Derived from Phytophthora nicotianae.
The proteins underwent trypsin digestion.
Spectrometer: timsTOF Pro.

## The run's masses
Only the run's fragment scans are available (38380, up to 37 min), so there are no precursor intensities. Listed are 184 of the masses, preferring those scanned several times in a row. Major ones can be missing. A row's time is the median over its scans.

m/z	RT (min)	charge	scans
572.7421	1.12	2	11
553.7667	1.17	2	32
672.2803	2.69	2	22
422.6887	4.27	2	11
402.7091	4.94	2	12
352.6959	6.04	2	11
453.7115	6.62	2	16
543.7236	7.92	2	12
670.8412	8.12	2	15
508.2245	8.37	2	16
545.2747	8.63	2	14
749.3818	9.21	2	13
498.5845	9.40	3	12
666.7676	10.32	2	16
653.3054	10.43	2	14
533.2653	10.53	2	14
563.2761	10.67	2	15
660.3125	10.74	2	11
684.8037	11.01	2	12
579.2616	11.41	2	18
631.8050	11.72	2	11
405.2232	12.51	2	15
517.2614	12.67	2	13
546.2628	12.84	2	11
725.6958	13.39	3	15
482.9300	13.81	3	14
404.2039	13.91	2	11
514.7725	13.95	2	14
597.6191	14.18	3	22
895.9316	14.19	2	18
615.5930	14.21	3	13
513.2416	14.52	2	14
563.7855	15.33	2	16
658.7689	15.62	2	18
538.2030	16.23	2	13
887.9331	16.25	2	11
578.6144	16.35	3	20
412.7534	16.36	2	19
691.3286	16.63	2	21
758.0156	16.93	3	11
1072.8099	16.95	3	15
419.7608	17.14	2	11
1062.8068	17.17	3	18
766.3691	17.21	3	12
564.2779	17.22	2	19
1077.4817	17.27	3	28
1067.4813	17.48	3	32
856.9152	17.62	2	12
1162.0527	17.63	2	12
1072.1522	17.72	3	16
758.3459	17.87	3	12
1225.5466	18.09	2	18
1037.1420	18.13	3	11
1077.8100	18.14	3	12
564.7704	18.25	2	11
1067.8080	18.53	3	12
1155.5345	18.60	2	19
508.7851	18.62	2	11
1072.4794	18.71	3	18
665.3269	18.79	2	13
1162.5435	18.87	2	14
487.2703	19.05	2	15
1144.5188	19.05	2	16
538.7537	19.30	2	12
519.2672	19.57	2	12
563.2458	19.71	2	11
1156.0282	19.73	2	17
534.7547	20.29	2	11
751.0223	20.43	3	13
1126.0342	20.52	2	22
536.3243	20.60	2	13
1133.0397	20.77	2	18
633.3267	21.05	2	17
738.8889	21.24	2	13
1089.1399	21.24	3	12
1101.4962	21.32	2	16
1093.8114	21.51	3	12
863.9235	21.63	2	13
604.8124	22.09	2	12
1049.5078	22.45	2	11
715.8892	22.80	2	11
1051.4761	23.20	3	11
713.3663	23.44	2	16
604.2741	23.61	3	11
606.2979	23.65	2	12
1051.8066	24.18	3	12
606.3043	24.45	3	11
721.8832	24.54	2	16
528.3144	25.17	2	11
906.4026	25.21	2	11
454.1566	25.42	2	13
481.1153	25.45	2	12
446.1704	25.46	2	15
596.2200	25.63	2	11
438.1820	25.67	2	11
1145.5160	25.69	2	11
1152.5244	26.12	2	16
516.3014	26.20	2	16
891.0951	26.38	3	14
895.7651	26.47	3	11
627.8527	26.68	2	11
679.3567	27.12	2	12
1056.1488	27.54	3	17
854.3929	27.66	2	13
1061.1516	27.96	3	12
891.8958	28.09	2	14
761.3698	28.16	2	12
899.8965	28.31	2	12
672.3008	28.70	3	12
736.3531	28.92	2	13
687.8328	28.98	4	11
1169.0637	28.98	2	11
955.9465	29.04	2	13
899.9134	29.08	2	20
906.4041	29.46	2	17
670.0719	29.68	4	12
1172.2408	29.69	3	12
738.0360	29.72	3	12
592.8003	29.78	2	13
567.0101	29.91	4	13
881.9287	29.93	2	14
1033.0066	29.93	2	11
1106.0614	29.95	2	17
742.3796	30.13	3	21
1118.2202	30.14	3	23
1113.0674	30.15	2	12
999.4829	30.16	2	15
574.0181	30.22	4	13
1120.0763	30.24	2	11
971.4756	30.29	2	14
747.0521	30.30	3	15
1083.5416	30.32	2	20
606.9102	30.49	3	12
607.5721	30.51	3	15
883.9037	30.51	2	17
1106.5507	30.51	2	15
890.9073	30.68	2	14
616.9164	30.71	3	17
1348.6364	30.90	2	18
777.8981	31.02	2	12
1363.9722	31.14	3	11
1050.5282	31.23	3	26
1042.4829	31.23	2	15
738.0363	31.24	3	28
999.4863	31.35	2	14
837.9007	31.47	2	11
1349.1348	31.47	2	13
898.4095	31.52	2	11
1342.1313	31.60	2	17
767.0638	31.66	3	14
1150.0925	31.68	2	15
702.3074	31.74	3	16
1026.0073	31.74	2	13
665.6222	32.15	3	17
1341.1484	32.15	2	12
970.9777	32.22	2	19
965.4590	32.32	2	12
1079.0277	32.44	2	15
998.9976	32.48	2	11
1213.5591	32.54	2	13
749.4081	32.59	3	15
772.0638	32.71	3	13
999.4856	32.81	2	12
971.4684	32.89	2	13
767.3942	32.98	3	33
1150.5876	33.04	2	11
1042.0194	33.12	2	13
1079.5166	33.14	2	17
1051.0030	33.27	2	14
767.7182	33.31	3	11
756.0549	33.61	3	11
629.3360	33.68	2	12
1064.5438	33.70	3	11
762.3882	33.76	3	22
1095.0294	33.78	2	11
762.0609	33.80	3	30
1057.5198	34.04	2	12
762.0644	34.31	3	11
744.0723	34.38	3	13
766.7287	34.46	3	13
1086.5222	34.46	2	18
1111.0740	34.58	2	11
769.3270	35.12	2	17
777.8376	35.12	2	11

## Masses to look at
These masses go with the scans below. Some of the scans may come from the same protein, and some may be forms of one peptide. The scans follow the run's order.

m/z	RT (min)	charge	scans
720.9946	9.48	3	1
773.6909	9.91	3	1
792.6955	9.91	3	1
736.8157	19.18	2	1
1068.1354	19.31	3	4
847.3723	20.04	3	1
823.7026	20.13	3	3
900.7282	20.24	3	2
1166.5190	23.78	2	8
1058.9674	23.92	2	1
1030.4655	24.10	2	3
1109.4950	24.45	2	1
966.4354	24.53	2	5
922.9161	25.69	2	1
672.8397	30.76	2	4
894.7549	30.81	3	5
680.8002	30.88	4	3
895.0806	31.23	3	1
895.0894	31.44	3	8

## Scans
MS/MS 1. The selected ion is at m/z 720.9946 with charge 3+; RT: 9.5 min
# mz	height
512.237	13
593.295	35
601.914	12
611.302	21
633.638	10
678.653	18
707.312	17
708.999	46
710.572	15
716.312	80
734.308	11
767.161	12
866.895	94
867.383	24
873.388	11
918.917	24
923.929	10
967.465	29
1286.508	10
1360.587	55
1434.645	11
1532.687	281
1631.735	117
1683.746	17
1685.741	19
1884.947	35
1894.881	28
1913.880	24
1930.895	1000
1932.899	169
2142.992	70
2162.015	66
Putative peptide: ETPTTVTASQGTNHAC(cam)AADTK [fairly high, 90%]
Source protein: Uncharacterized protein (AM587_10004340, A0A0W8CW84)
Peak identities: 1930.895 y19, 1532.687 y15, 1631.735 y16, 866.895 y17^2, 716.312 y14^2, 1360.587 y13, 1913.880 y19-NH3, 611.302 b6-H2O, 707.312 y14-H2O^2, 512.237 b5-H2O, 873.388 y8

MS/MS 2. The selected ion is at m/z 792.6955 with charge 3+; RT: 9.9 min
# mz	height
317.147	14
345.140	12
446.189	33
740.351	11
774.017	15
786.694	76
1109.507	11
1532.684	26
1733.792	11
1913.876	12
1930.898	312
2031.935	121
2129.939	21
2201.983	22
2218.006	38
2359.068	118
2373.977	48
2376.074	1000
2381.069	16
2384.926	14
Putative peptide: GTGETPTTVTASQGTNHAC(cam)AADTK [low, 60%]; or anything else [low, 40%]
Source protein: Uncharacterized protein (AM587_10004340, A0A0W8CW84), if the peptide is right
Peak identities: 2376.074 precursor, 1930.898 y19, 2031.935 y20, 786.694 precursor-H2O^3, 2218.006 y22, 446.189 b5, 1532.684 y15, 317.147 a4, 345.140 b4, 1913.876 y19-NH3, 1109.507 y22^2

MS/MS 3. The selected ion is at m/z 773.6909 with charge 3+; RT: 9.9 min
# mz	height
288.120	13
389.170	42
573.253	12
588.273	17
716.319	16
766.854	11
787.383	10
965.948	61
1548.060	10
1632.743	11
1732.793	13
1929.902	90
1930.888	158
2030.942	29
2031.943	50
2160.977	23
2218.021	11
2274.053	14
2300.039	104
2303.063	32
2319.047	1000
Putative peptide: TGETPTTVTASQGTNHAC(cam)AADTK [fairly high, 90%]
Source protein: Uncharacterized protein (AM587_10004340, A0A0W8CW84)
Peak identities: 2319.047 precursor, 1930.888 y19, 965.948 y19^2, 2031.943 y20, 389.170 b4, 2160.977 y21, 716.319 y14^2, 1732.793 y17, 288.120 b3, 573.253 y11^2, 2218.021 y22, 766.854 y15^2, 787.383 b8

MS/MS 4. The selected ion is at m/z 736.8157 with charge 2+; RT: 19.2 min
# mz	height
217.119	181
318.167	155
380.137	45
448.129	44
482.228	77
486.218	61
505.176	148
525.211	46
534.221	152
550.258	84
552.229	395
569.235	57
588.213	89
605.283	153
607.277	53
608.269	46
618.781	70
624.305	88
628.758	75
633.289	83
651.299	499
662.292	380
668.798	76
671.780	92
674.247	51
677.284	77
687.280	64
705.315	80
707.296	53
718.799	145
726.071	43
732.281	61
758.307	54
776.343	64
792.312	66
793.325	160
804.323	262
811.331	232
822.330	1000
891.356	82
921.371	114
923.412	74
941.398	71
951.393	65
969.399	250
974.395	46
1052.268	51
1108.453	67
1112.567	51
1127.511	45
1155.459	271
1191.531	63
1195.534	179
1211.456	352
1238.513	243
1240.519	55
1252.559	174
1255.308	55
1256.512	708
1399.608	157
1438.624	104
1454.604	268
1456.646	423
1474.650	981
Putative peptide: TYTDAVC(cam)GTGETPT [high, 99%]
Source protein: Uncharacterized protein (AM587_10004340, A0A0W8CW84)
Peak identities: 822.330 y8, 1256.512 b12, 651.299 b6, 552.229 b5, 662.292 y7, 1155.459 b11, 804.323 y8-H2O, 969.399 b9, 1238.513 b12-H2O, 811.331 b7, 217.119 y2, 793.325 b7-H2O, 318.167 y3, 605.283 y6, 534.221 b5-H2O, 633.289 b6-H2O, 941.398 a9, 951.393 b9-H2O, 486.218 y5-H2O

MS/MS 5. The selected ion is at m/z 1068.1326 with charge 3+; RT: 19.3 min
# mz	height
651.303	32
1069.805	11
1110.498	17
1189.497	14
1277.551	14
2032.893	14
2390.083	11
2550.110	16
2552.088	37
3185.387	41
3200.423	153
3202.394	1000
Putative peptide: TYTDAVC(cam)GTGETPTTVTASQGTNH(ox)AC(cam)AADTK [very low, 20%]; or TYTDAVC(cam)GTGETP(ox)TTVTASQGTNHAC(cam)AADTK [very low, 15%]; or anything else [medium, 65%]
Localization is not certain.
Source protein: Uncharacterized protein (AM587_10004340, A0A0W8CW84), if the peptide is right
Peak identities, assuming the first: 3202.394 precursor, 2552.088 y25, 651.303 b6

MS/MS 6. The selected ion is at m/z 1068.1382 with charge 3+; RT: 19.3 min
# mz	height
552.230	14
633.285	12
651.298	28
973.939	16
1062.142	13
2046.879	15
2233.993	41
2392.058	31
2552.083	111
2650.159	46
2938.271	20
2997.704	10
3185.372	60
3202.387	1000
Putative peptide: TYTDAVC(cam)GTGETPTTVTASQGTNH(ox)AC(cam)AADTK [very low, 20%]; or TYTDAVC(cam)GTGETP(ox)TTVTASQGTNHAC(cam)AADTK [very low, 10%]; or anything else [medium, 70%]
Localization is not certain.
Source protein: Uncharacterized protein (AM587_10004340, A0A0W8CW84), if the peptide is right
Peak identities, assuming the first: 3202.387 precursor, 2552.083 y25, 2233.993 y22, 2392.058 y24, 651.298 b6, 2938.271 y29, 973.939 y19^2, 552.230 b5, 1062.142 precursor-H2O^3, 633.285 b6-H2O

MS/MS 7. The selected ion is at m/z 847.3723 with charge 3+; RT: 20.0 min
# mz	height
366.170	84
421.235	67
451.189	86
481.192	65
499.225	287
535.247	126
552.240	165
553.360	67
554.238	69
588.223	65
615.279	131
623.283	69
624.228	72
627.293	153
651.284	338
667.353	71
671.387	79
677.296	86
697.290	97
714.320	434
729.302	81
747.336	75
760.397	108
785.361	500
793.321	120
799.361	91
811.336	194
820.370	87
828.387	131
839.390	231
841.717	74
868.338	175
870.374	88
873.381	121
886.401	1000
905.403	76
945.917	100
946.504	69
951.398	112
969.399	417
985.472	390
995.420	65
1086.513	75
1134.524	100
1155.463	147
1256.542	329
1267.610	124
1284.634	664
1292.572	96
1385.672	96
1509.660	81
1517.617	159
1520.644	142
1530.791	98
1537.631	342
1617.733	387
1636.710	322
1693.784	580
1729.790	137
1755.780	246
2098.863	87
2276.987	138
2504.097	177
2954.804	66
Against scan 4, the neutral mass is about 1067.48 Da heavier. The peaks in common include that scan's b5, b7, b9 and b11. Shifted by that mass: scan 4's y3 to 1385.672 (y14 here), y7 to 1729.790 (y18 here).
Putative peptide: TYTDAVC(cam)GTGETPTTVTASQGTNHA [high, 99%]
Source protein: Uncharacterized protein (AM587_10004340, A0A0W8CW84)
Peak identities: 886.401 y9, 1284.634 y13, 785.361 y8, 714.320 y7, 969.399 b9, 985.472 y10, 1537.631 b15-H2O, 1636.710 b16-H2O, 499.225 y5, 1755.780 b17, 811.336 b7, 868.338 b8, 552.240 b5, 627.293 y6, 1155.463 b11, 1729.790 y18, 828.387 y17-NH3^2, 535.247 y11-NH3^2, 1267.610 y13-NH3, 793.321 b7-H2O, 951.398 b9-H2O, 697.290 y7-NH3, 1385.672 y14, 366.170 b3, 1086.513 y11, 841.717 precursor-NH3^3, 481.192 b4

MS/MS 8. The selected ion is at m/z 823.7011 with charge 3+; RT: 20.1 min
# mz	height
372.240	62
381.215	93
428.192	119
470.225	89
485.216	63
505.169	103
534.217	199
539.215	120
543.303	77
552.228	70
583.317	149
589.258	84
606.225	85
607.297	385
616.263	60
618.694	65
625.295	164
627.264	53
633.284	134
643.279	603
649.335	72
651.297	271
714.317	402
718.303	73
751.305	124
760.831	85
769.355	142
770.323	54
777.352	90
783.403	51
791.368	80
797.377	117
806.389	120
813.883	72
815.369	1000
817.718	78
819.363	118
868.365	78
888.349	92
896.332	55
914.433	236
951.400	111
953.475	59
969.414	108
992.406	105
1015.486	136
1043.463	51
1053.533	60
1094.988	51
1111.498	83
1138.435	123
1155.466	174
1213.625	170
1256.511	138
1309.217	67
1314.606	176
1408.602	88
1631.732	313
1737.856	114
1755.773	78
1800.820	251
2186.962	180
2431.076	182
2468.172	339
Compared with scan 7, the neutral mass is about 71.01 Da lighter. Shared peaks include that scan's b5, b9, b11 and b17. Shifted by that mass: that scan's y9 to 815.369 (y8 here), y11 to 1015.486 (y10 here).
Putative peptide: TYTDAVC(cam)GTGETPTTVTASQGTNH [high, 99%]
Source protein: Uncharacterized protein (AM587_10004340, A0A0W8CW84)
Peak identities: 815.369 y8, 643.279 y6, 714.317 y7, 607.297 y12^2, 651.297 b6, 914.433 y9, 534.217 b5-H2O, 2186.962 y22-H2O, 1314.606 y13, 1155.466 b11, 1256.511 b12, 1015.486 y10, 633.284 b6-H2O, 539.215 y5-NH3, 428.192 y4, 951.400 b9-H2O, 969.414 b9, 868.365 b8, 1755.773 b17, 552.228 b5, 1043.463 y21-H2O^2

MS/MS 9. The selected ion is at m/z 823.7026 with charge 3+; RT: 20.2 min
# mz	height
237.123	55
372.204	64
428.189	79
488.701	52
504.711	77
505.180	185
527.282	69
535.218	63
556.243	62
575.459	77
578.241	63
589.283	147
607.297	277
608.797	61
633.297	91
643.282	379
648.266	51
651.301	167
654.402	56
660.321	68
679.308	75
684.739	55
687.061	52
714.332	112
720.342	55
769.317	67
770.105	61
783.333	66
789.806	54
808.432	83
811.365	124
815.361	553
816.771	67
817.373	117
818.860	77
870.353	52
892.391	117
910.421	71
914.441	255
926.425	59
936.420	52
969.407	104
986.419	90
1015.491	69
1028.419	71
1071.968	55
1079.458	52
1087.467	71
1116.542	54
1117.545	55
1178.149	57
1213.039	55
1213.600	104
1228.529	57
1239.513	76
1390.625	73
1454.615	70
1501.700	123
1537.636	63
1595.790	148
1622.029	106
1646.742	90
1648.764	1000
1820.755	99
The same precursor as scan 8 and at about the same time. Recurring here: scan 8's b6, b9, y4, y6, y8, y9, y10 and y12^2.
Putative peptide: TYTDAVC(cam)GTGETPTTVTASQGTNH [fairly high, 90%]
Source protein: Uncharacterized protein (AM587_10004340, A0A0W8CW84)
Peak identities: 815.361 y8, 643.282 y6, 607.297 y12^2, 914.441 y9, 651.301 b6, 969.407 b9, 1213.600 y12, 633.297 b6-H2O, 428.189 y4, 1454.615 b14, 1015.491 y10, 1537.636 b15-H2O, 556.243 y5, 237.123 a2, 1117.545 y11 isotope, 1116.542 y11

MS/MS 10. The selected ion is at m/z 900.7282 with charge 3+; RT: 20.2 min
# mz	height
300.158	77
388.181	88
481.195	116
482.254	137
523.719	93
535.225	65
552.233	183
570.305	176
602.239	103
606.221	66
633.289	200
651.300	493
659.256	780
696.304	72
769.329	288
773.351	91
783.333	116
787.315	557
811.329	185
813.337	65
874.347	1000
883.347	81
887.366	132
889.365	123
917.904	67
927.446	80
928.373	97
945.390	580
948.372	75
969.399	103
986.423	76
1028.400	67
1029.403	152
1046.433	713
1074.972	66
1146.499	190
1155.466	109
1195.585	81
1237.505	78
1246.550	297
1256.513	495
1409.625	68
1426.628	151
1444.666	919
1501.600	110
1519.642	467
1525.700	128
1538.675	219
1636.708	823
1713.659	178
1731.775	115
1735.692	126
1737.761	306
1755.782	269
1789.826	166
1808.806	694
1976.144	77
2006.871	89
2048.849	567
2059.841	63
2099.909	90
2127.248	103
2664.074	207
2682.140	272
Against scan 7, this peptide measures about 160.07 Da heavier. The peaks in common include scan 7's b4, b5, b7, b9, b11 and b17.
Putative peptide: TYTDAVC(cam)GTGETPTTVTASQGTNHAC(cam) [high, 99%]
Source protein: Uncharacterized protein (AM587_10004340, A0A0W8CW84)
Peak identities: 874.347 y8, 1444.666 y14, 1636.708 b16-H2O, 659.256 y6, 1046.433 y10, 1808.806 b18-H2O, 945.390 y9, 787.315 y7, 1256.513 b12, 651.300 b6, 1737.761 b17-H2O, 1246.550 y12, 1755.782 b17, 633.289 b6-H2O, 811.329 b7, 552.233 b5, 1029.403 y10-NH3, 1426.628 y14-H2O, 783.333 a7, 481.195 b4, 1731.775 y17, 1155.466 b11, 602.239 y5, 969.399 b9, 928.373 y9-NH3, 523.719 y10^2, 773.351 y15^2, 388.181 internal TASQ, 300.158 internal TPT, 1074.972 y21^2

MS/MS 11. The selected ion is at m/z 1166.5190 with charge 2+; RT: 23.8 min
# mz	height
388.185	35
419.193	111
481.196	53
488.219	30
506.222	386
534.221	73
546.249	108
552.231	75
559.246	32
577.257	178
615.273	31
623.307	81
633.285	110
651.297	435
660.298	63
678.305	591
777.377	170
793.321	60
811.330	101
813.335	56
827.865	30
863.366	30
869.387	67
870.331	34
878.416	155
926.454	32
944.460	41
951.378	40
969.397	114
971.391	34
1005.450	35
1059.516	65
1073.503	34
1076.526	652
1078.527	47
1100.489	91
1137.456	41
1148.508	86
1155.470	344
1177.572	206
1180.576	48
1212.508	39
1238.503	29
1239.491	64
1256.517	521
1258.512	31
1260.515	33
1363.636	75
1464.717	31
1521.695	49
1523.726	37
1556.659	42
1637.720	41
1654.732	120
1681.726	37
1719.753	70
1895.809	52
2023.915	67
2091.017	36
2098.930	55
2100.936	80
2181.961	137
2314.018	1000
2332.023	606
Relative to scan 8, this peptide measures about 137.06 Da lighter. The peaks in common include that scan's b5, b6, b9, b11 and b12. Shifted by that mass: scan 8's y6 to 506.222 (y5 here), y7 to 577.257 (y6 here), y8 to 678.305 (y7 here), y9 to 777.377 (y8 here), y10 to 878.416 (y9 here).
Putative peptide: TYTDAVC(cam)GTGETPTTVTASQGTN [high, 99%]
Source protein: Uncharacterized protein (AM587_10004340, A0A0W8CW84)
Peak identities: 1076.526 y11, 2332.023 precursor, 678.305 y7, 1256.517 b12, 651.297 b6, 506.222 y5, 1155.470 b11, 1177.572 y12, 577.257 y6, 777.377 y8, 878.416 y9, 2181.961 b22-H2O, 1654.732 b16, 969.397 b9, 419.193 y4, 633.285 b6-H2O, 811.330 b7, 623.307 a6, 1363.636 y14, 552.231 b5, 534.221 b5-H2O, 2023.915 b20-H2O, 1059.516 y11-NH3, 660.298 y7-H2O, 793.321 b7-H2O, 2098.930 b21, 481.196 b4, 1895.809 b19-H2O, 1521.695 y16, 1137.456 b11-H2O, 951.378 b9-H2O, 1681.726 y17, 388.185 internal TASQ, 559.246 y6-H2O, 488.219 y5-H2O, 1238.503 b12-H2O

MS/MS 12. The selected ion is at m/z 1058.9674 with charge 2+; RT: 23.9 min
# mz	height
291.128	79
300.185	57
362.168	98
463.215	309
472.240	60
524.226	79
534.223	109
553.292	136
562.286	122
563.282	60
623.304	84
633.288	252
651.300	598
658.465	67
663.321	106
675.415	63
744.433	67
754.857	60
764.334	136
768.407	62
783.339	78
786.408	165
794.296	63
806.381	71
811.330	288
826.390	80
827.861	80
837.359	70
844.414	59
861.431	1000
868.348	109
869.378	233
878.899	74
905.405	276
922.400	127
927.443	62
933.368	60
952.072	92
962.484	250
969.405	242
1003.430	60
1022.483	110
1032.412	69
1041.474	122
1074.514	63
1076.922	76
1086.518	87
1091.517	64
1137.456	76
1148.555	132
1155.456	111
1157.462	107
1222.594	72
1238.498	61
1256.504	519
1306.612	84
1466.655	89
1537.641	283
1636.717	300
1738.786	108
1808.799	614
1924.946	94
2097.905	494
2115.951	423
Relative to scan 11, this peptide measures about 215.10 Da lighter. Shared peaks include that scan's b6, b7, b9, b11 and b12. Shifted by that mass: scan 11's y8 to 562.286 (y6 here), y9 to 663.321 (y7 here), y11 to 861.431 (y9 here), y12 to 962.484 (y10 here), y14 to 1148.555 (y12 here).
Putative peptide: TYTDAVC(cam)GTGETPTTVTASQG [high, 99%]
Source protein: Uncharacterized protein (AM587_10004340, A0A0W8CW84)
Peak identities: 861.431 y9, 1808.799 b18-H2O, 651.300 b6, 1256.504 b12, 463.215 y5, 1636.717 y17, 811.330 b7, 1537.641 b15-H2O, 633.288 b6-H2O, 962.484 y10, 969.405 b9, 1148.555 y12, 562.286 y6, 1155.456 b11, 868.348 b8, 534.223 b5-H2O, 663.321 y7, 362.168 y4, 1466.655 y15, 1306.612 y14, 623.304 a6, 291.128 y3, 783.339 a7, 1137.456 b11-H2O, 1091.517 y11, 1074.514 y11-NH3, 1238.498 b12-H2O, 844.414 y9-NH3

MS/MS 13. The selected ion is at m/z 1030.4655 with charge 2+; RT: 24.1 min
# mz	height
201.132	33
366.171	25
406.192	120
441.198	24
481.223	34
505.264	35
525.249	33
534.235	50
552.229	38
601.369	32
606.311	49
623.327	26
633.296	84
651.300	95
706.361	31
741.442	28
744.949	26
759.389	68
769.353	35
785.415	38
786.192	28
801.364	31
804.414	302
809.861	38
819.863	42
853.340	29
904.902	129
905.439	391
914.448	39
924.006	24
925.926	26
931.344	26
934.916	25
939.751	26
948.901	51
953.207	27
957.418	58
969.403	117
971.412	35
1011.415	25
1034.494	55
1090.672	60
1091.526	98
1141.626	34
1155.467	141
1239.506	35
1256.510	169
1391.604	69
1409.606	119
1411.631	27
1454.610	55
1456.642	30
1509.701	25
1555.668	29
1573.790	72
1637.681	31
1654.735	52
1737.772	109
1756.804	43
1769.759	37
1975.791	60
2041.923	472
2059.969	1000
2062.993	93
Relative to scan 12, the neutral mass is about 57.00 Da lighter. Shared peaks include that scan's b6, b9, b11 and b12. Shifted by that mass: that scan's y7 to 606.311 (y6 here), y9 to 804.414 (y8 here), y11 to 1034.494 (y10 here).
Putative peptide: TYTDAVC(cam)GTGETPTTVTASQ [high, 99%]
Source protein: Uncharacterized protein (AM587_10004340, A0A0W8CW84)
Peak identities: 804.414 y8, 1256.510 b12, 1155.467 b11, 406.192 y4, 1409.606 y14, 969.403 b9, 1737.772 b17-H2O, 1091.526 y11, 651.300 b6, 633.296 b6-H2O, 1391.604 y14-H2O, 1454.610 b14, 1034.494 y10, 1654.735 b16, 606.311 y6, 552.229 b5, 505.264 y5, 1555.668 b15, 366.171 b3

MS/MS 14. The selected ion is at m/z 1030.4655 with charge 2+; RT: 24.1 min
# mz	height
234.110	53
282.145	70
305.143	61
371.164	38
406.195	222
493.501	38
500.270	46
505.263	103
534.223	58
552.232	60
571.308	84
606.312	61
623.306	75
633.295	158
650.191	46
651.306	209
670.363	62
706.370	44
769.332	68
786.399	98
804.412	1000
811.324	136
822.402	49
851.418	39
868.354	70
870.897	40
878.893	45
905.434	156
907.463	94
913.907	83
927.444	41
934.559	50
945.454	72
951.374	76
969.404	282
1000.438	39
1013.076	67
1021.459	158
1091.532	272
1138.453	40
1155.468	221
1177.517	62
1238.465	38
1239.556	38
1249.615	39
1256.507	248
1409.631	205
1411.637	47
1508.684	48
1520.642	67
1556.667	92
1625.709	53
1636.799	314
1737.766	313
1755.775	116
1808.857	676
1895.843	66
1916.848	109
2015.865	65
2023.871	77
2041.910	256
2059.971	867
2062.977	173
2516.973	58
The same precursor as scan 13 and at about the same time. Shared peaks include that scan's b11, b12, y4, y5, y6, y8, y11 and y14.
Putative peptide: TYTDAVC(cam)GTGETPTTVTASQ [high, 99%]
Source protein: Uncharacterized protein (AM587_10004340, A0A0W8CW84)
Peak identities: 804.412 y8, 1737.766 b17-H2O, 969.404 b9, 1091.532 y11, 1256.507 b12, 406.195 y4, 1155.468 b11, 651.306 b6, 1409.631 y14, 633.295 b6-H2O, 1021.459 precursor-H2O^2, 811.324 b7, 1755.775 b17, 505.263 y5, 786.399 y8-H2O, 571.308 internal PTTVTA, 623.306 a6, 868.354 b8, 1895.843 b19-H2O, 305.143 y3, 606.312 y6, 552.232 b5, 534.223 b5-H2O, 234.110 y2, 1508.684 y15, 500.270 internal PTTVT, 1249.615 y13

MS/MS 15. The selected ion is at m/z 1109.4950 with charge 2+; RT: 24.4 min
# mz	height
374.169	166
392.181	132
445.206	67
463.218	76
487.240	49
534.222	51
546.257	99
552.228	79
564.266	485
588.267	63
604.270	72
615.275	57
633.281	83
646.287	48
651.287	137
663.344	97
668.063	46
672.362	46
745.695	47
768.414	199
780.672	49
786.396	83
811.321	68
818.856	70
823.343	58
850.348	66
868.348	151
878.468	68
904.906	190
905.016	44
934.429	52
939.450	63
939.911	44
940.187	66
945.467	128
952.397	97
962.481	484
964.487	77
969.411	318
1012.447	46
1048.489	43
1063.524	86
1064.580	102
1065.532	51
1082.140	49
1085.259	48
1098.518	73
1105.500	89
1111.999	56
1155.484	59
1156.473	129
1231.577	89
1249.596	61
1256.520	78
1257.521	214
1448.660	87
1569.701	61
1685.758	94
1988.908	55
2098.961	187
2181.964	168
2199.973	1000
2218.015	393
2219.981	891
Against scan 12, the neutral mass is about 101.06 Da heavier. Recurring here: scan 12's b6, b7, b8, b9 and b12. Shifted by that mass: that scan's y3 to 392.181 (y4 here), y4 to 463.218 (y5 here), y5 to 564.266 (y6 here), y6 to 663.344 (y7 here), y9 to 962.481 (y10 here).
Putative peptide: TYTDAVC(cam)GTGETPTTVTASQGT [high, 99%]
Source protein: Uncharacterized protein (AM587_10004340, A0A0W8CW84)
Peak identities: 564.266 y6, 962.481 y10, 969.411 b9, 2098.961 b21, 374.169 y4-H2O, 868.348 b8, 651.287 b6, 392.181 y4, 945.467 y10-NH3, 546.257 y6-H2O, 663.344 y7, 1231.577 y13-H2O, 1063.524 y11, 633.281 b6-H2O, 552.228 b5, 1256.520 b12, 463.218 y5, 811.321 b7, 445.206 y5-H2O, 850.348 b8-H2O, 1249.596 y13, 1155.484 b11, 534.222 b5-H2O

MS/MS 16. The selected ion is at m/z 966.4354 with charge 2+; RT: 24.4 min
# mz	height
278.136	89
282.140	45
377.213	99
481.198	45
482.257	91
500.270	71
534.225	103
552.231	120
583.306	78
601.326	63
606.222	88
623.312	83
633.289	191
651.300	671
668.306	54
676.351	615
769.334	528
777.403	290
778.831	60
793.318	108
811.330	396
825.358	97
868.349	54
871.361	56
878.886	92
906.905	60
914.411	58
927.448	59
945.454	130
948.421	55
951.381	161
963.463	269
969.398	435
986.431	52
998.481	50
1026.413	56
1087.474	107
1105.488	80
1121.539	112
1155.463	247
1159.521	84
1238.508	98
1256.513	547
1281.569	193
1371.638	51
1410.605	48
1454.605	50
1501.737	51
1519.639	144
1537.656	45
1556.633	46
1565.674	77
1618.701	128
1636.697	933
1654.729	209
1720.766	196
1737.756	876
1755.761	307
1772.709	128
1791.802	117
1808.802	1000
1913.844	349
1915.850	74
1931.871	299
Compared with scan 13, this peptide measures about 128.06 Da lighter. The peaks in common include that scan's b5, b6, b9, b11, b12, b14 and b16. Moved by the same mass: scan 13's y4 to 278.136 (y3 here), y8 to 676.351 (y7 here), y11 to 963.463 (y10 here), y14 to 1281.569 (y13 here).
Putative peptide: TYTDAVC(cam)GTGETPTTVTAS [high, 99%]
Source protein: Uncharacterized protein (AM587_10004340, A0A0W8CW84)
Peak identities: 1808.802 b18-H2O, 1636.697 b16-H2O, 1737.756 b17-H2O, 651.300 b6, 676.351 y7, 1256.513 b12, 969.398 b9, 811.330 b7, 1755.761 b17, 777.403 y8, 963.463 y10, 1155.463 b11, 1654.729 b16, 1281.569 y13, 633.289 b6-H2O, 951.381 b9-H2O, 945.454 y10-H2O, 552.231 b5, 1121.539 y12, 793.318 b7-H2O, 534.225 b5-H2O, 1238.508 b12-H2O, 278.136 y3, 500.270 internal PTTVT, 1026.413 b10, 868.349 b8, 1454.605 b14, 481.198 b4, 1537.656 b15-H2O

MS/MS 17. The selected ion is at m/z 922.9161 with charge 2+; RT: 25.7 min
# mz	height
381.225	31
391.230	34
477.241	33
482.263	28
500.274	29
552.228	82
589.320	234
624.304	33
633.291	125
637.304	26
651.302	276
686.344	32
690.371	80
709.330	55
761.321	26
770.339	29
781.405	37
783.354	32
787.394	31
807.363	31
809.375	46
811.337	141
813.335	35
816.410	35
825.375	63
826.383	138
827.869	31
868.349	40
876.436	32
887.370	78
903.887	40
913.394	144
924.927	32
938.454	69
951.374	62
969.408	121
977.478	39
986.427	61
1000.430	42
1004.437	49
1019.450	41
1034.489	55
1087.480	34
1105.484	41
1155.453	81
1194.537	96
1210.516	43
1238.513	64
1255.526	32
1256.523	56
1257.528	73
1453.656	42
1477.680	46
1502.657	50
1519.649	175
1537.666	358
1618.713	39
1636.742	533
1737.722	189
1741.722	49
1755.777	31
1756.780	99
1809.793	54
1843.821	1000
Relative to scan 16, this peptide measures about 87.04 Da lighter. Recurring here: that scan's b5, b6, b7, b8, b9, b11, b12 and b17. Moved by the same mass: scan 16's y7 to 589.320 (y6 here), y8 to 690.371 (y7 here), y10 to 876.436 (y9 here), y12 to 1034.489 (y11 here), y13 to 1194.537 (y12 here).
Putative peptide: TYTDAVC(cam)GTGETPTTVTA [fairly high, 90%]
Source protein: Uncharacterized protein (AM587_10004340, A0A0W8CW84)
Peak identities: 1636.742 b16-H2O, 1537.666 b15-H2O, 651.302 b6, 589.320 y6, 811.337 b7, 633.291 b6-H2O, 969.408 b9, 1194.537 y12, 552.228 b5, 1155.453 b11, 690.371 y7, 1257.528 b12 isotope, 1238.513 b12-H2O, 951.374 b9-H2O, 1256.523 b12, 1034.489 y11, 868.349 b8, 977.478 y10, 876.436 y9, 1755.777 b17, 500.274 internal PTTVT

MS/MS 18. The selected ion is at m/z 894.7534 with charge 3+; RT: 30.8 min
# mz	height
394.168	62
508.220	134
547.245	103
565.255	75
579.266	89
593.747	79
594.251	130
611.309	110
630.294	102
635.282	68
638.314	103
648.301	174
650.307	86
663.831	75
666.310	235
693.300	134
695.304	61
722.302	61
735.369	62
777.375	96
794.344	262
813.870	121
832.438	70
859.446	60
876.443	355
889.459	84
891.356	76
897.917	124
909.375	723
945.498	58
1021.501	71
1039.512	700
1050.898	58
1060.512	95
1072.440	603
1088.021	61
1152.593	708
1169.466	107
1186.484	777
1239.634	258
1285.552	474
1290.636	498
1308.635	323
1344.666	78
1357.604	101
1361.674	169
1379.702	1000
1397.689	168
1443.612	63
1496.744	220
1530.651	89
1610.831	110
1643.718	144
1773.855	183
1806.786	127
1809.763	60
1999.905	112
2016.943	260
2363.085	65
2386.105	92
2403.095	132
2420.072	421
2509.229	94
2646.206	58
Putative peptide: VYGSGTTPLYLSSAVNYDTNANSC(cam)K [high, 99%]
Source protein: Uncharacterized protein (AM587_10004340, A0A0W8CW84)
Peak identities: 1379.702 b14-H2O, 1186.484 y10, 909.375 y8, 1152.593 b11, 1039.512 b10, 1072.440 y9, 1285.552 y11, 2420.072 y23, 876.443 b9, 1308.635 b13-H2O, 794.344 y7, 2016.943 y18, 1239.634 b12, 666.310 b7, 1496.744 b15, 1773.855 b17, 648.301 b7-H2O, 1397.689 b14, 1643.718 y15, 508.220 y4, 693.300 y6, 2403.095 y23-NH3, 1806.786 y16, 813.870 y15-NH3^2, 1999.905 y18-NH3, 1610.831 b16, 1169.466 y10-NH3, 547.245 b6-H2O, 638.314 a7, 579.266 y5, 1530.651 y14, 593.747 y10^2, 891.356 y8-H2O, 565.255 b6, 1021.501 b10-H2O, 2363.085 y22, 1443.612 y13, 394.168 y3, 722.302 y13^2

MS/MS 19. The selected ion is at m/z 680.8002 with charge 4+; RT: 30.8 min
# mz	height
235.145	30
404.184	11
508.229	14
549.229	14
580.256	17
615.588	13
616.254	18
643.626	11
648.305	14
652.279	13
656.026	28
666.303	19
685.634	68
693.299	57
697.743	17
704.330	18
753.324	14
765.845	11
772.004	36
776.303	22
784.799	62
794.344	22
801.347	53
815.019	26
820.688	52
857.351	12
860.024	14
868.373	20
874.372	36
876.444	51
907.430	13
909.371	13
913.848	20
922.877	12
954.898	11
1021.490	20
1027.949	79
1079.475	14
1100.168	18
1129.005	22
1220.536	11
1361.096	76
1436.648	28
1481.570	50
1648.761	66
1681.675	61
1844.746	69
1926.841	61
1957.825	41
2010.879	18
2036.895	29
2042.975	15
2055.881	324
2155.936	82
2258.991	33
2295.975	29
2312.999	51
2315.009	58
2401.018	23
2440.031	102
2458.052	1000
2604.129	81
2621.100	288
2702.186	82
Putative peptide: no confident match

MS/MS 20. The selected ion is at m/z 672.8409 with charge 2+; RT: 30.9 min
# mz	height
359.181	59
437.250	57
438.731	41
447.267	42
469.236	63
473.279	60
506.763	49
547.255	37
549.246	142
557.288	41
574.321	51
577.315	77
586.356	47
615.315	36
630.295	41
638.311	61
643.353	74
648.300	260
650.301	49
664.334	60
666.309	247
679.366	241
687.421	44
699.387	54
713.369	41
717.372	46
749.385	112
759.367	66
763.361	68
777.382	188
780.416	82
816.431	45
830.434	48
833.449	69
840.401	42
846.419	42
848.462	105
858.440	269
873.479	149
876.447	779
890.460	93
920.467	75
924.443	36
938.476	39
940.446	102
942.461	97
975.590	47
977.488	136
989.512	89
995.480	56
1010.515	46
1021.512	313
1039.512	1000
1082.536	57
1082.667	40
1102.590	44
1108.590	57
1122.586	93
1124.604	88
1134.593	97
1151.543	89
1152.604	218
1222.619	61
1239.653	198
Compared with scan 18, the neutral mass is about 1337.57 Da lighter. Recurring here: scan 18's b7, b9, b10 and b11. Shifted by that mass: that scan's y18 to 679.366 (y6 here).
Putative peptide: VYGSGTTPLYLSS [high, 99%]
Source protein: Uncharacterized protein (AM587_10004340, A0A0W8CW84)
Peak identities: 1039.512 b10, 876.447 b9, 1021.512 b10-H2O, 858.440 b9-H2O, 648.300 b7-H2O, 666.309 b7, 679.366 y6, 1152.604 b11, 1134.593 b11-H2O, 1124.604 a11, 780.416 y7, 920.467 y9-H2O, 763.361 b8, 469.236 y4, 638.311 a7, 1082.536 y11, 574.321 internal PLYLS, 938.476 y9, 547.255 b6-H2O

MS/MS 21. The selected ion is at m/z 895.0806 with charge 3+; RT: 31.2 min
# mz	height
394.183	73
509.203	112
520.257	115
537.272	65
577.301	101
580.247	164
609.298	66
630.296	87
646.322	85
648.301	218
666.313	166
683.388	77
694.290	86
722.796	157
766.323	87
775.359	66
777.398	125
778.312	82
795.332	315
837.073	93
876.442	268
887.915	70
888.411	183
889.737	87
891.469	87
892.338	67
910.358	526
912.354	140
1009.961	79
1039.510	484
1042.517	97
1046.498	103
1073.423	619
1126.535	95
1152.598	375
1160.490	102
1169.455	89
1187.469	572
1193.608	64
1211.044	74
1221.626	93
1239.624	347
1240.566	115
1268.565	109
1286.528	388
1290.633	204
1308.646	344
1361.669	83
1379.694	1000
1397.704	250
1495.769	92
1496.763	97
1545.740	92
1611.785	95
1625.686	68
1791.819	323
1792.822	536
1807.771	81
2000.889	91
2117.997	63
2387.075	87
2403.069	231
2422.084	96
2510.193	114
Relative to scan 18, this peptide measures about 0.98 Da heavier. The peaks in common include scan 18's b7, b9, b10, b11, b12, b14 and b15. Moved by the same mass: that scan's y4 to 509.203, y5 to 580.247, y6 to 694.290, y7 to 795.332, y8 to 910.358.
Putative peptide: VYGSGTTPLYLSSAVNYDTNAN(deam)SC(cam)K [high, 98%]
Source protein: Uncharacterized protein (AM587_10004340, A0A0W8CW84)
Peak identities: 1379.694 b14-H2O, 1073.423 y9, 1187.469 y10, 910.358 y8, 1039.510 b10, 1286.528 y11, 1152.598 b11, 1239.624 b12, 1308.646 b13-H2O, 795.332 y7, 876.442 b9, 1397.704 b14, 2403.069 y23-H2O, 648.301 b7-H2O, 666.313 b7, 580.247 y5, 722.796 y13^2, 509.203 y4, 1496.763 b15, 1221.626 b12-H2O, 2000.889 y18-NH3, 1169.455 y10-H2O, 766.323 y14^2, 694.290 y6, 778.312 y7-NH3, 1807.771 y16, 1211.044 y23^2, 394.183 y3, 892.338 y8-H2O

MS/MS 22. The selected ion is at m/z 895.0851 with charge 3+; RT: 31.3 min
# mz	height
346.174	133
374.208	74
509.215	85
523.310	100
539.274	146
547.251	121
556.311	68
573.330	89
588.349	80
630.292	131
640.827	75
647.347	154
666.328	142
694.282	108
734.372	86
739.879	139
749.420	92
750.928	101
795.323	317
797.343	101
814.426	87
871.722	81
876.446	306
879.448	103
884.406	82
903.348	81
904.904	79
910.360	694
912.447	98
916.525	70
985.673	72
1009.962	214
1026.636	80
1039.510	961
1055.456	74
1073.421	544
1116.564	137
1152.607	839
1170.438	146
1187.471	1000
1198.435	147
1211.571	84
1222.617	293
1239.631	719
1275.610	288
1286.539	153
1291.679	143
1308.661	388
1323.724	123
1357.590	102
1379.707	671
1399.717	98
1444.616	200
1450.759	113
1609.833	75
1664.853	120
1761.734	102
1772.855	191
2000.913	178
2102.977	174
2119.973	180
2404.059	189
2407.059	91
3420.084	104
Putative peptide: VYGSGTTPLYLSSAVNYDTNAN(deam)SC(cam)K [low, 50%]; or VYGSGTTPLYLSSAVNYDTN(deam)ANSC(cam)K [low, 40%]
Localization is not certain.
Source protein: Uncharacterized protein (AM587_10004340, A0A0W8CW84)
Peak identities, assuming the first: 1187.471 y10, 1039.510 b10, 1152.607 b11, 1239.631 b12, 910.360 y8, 1379.707 b14-H2O, 1073.421 y9, 1308.661 b13-H2O, 795.323 y7, 876.446 b9, 1444.616 y13, 2404.059 y23-NH3, 2000.913 y18-NH3, 1286.539 y11, 1170.438 y10-NH3, 547.251 b6-H2O, 694.282 y6, 1357.590 y12, 374.208 internal PLY

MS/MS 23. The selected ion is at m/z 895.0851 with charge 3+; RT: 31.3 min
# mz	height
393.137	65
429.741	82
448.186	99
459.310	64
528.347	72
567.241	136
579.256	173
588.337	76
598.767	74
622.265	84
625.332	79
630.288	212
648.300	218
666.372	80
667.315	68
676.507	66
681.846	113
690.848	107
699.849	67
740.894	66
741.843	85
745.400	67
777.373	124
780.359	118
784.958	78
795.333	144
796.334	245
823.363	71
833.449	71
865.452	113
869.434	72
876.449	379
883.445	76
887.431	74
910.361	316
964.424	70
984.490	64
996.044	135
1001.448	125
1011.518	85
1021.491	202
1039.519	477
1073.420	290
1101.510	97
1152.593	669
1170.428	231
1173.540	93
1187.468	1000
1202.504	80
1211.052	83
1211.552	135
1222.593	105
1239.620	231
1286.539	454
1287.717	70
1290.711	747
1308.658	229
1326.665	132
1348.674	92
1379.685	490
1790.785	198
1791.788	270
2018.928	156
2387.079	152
Same precursor as scan 21 and at about the same time. A modification may sit on another residue here, which would move the fragments between the two sites. Recurring here: that scan's b11, b12, y7, y8, y9, y10, y11 and y23^2.
Putative peptide: VYGSGTTPLYLSSAVNYDTN(deam)ANSC(cam)K [fairly high, 95%]
Source protein: Uncharacterized protein (AM587_10004340, A0A0W8CW84)
Peak identities: 1187.468 y10, 1152.593 b11, 1379.685 b14-H2O, 1039.519 b10, 1286.539 y11, 876.449 b9, 910.361 y8, 1073.420 y9, 1239.620 b12, 1170.428 y10-NH3, 1308.658 b13-H2O, 648.300 b7-H2O, 1021.491 b10-H2O, 579.256 y5, 795.333 y7, 1211.552 y23^2 isotope, 1326.665 b13, 1101.510 y20-H2O^2, 1173.540 y22-H2O^2, 1011.518 a10, 1211.052 y23^2

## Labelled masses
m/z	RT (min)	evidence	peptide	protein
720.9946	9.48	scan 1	ETPTTVTASQGTNHAC(cam)AADTK	Uncharacterized protein (A0A0W8CW84)
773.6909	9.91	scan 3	TGETPTTVTASQGTNHAC(cam)AADTK	Uncharacterized protein (A0A0W8CW84)
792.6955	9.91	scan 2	GTGETPTTVTASQGTNHAC(cam)AADTK (uncertain)	Uncharacterized protein (A0A0W8CW84), if the peptide is right
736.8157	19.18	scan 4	TYTDAVC(cam)GTGETPT	Uncharacterized protein (A0A0W8CW84)
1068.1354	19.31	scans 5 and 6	TYTDAVC(cam)GTGETPTTVTASQGTNH(ox)AC(cam)AADTK (only a guess)	Uncharacterized protein (A0A0W8CW84), if the peptide is right
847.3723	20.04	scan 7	TYTDAVC(cam)GTGETPTTVTASQGTNHA	Uncharacterized protein (A0A0W8CW84)
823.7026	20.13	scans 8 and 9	TYTDAVC(cam)GTGETPTTVTASQGTNH	Uncharacterized protein (A0A0W8CW84)
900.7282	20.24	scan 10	TYTDAVC(cam)GTGETPTTVTASQGTNHAC(cam)	Uncharacterized protein (A0A0W8CW84)
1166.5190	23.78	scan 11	TYTDAVC(cam)GTGETPTTVTASQGTN	Uncharacterized protein (A0A0W8CW84)
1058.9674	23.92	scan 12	TYTDAVC(cam)GTGETPTTVTASQG	Uncharacterized protein (A0A0W8CW84)
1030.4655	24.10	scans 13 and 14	TYTDAVC(cam)GTGETPTTVTASQ	Uncharacterized protein (A0A0W8CW84)
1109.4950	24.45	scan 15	TYTDAVC(cam)GTGETPTTVTASQGT	Uncharacterized protein (A0A0W8CW84)
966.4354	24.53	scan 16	TYTDAVC(cam)GTGETPTTVTAS	Uncharacterized protein (A0A0W8CW84)
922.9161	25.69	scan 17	TYTDAVC(cam)GTGETPTTVTA	Uncharacterized protein (A0A0W8CW84)
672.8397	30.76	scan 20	VYGSGTTPLYLSS	Uncharacterized protein (A0A0W8CW84)
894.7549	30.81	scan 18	VYGSGTTPLYLSSAVNYDTNANSC(cam)K	Uncharacterized protein (A0A0W8CW84)
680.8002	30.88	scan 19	unknown	-
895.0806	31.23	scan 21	VYGSGTTPLYLSSAVNYDTNAN(deam)SC(cam)K	Uncharacterized protein (A0A0W8CW84)
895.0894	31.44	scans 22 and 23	VYGSGTTPLYLSSAVNYDTN(deam)ANSC(cam)K	Uncharacterized protein (A0A0W8CW84)

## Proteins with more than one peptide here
- Scans 1, 3, 4, 7, 8, 9, 10, 11, 12, 13, 14, 15, 16, 17, 18, 20, 21, 22 and 23: 14 peptides of Uncharacterized protein (AM587_10004340, A0A0W8CW84). These scans cover residues 802-857 of its 3014 residues. Scans 2, 5 and 6 may belong here too.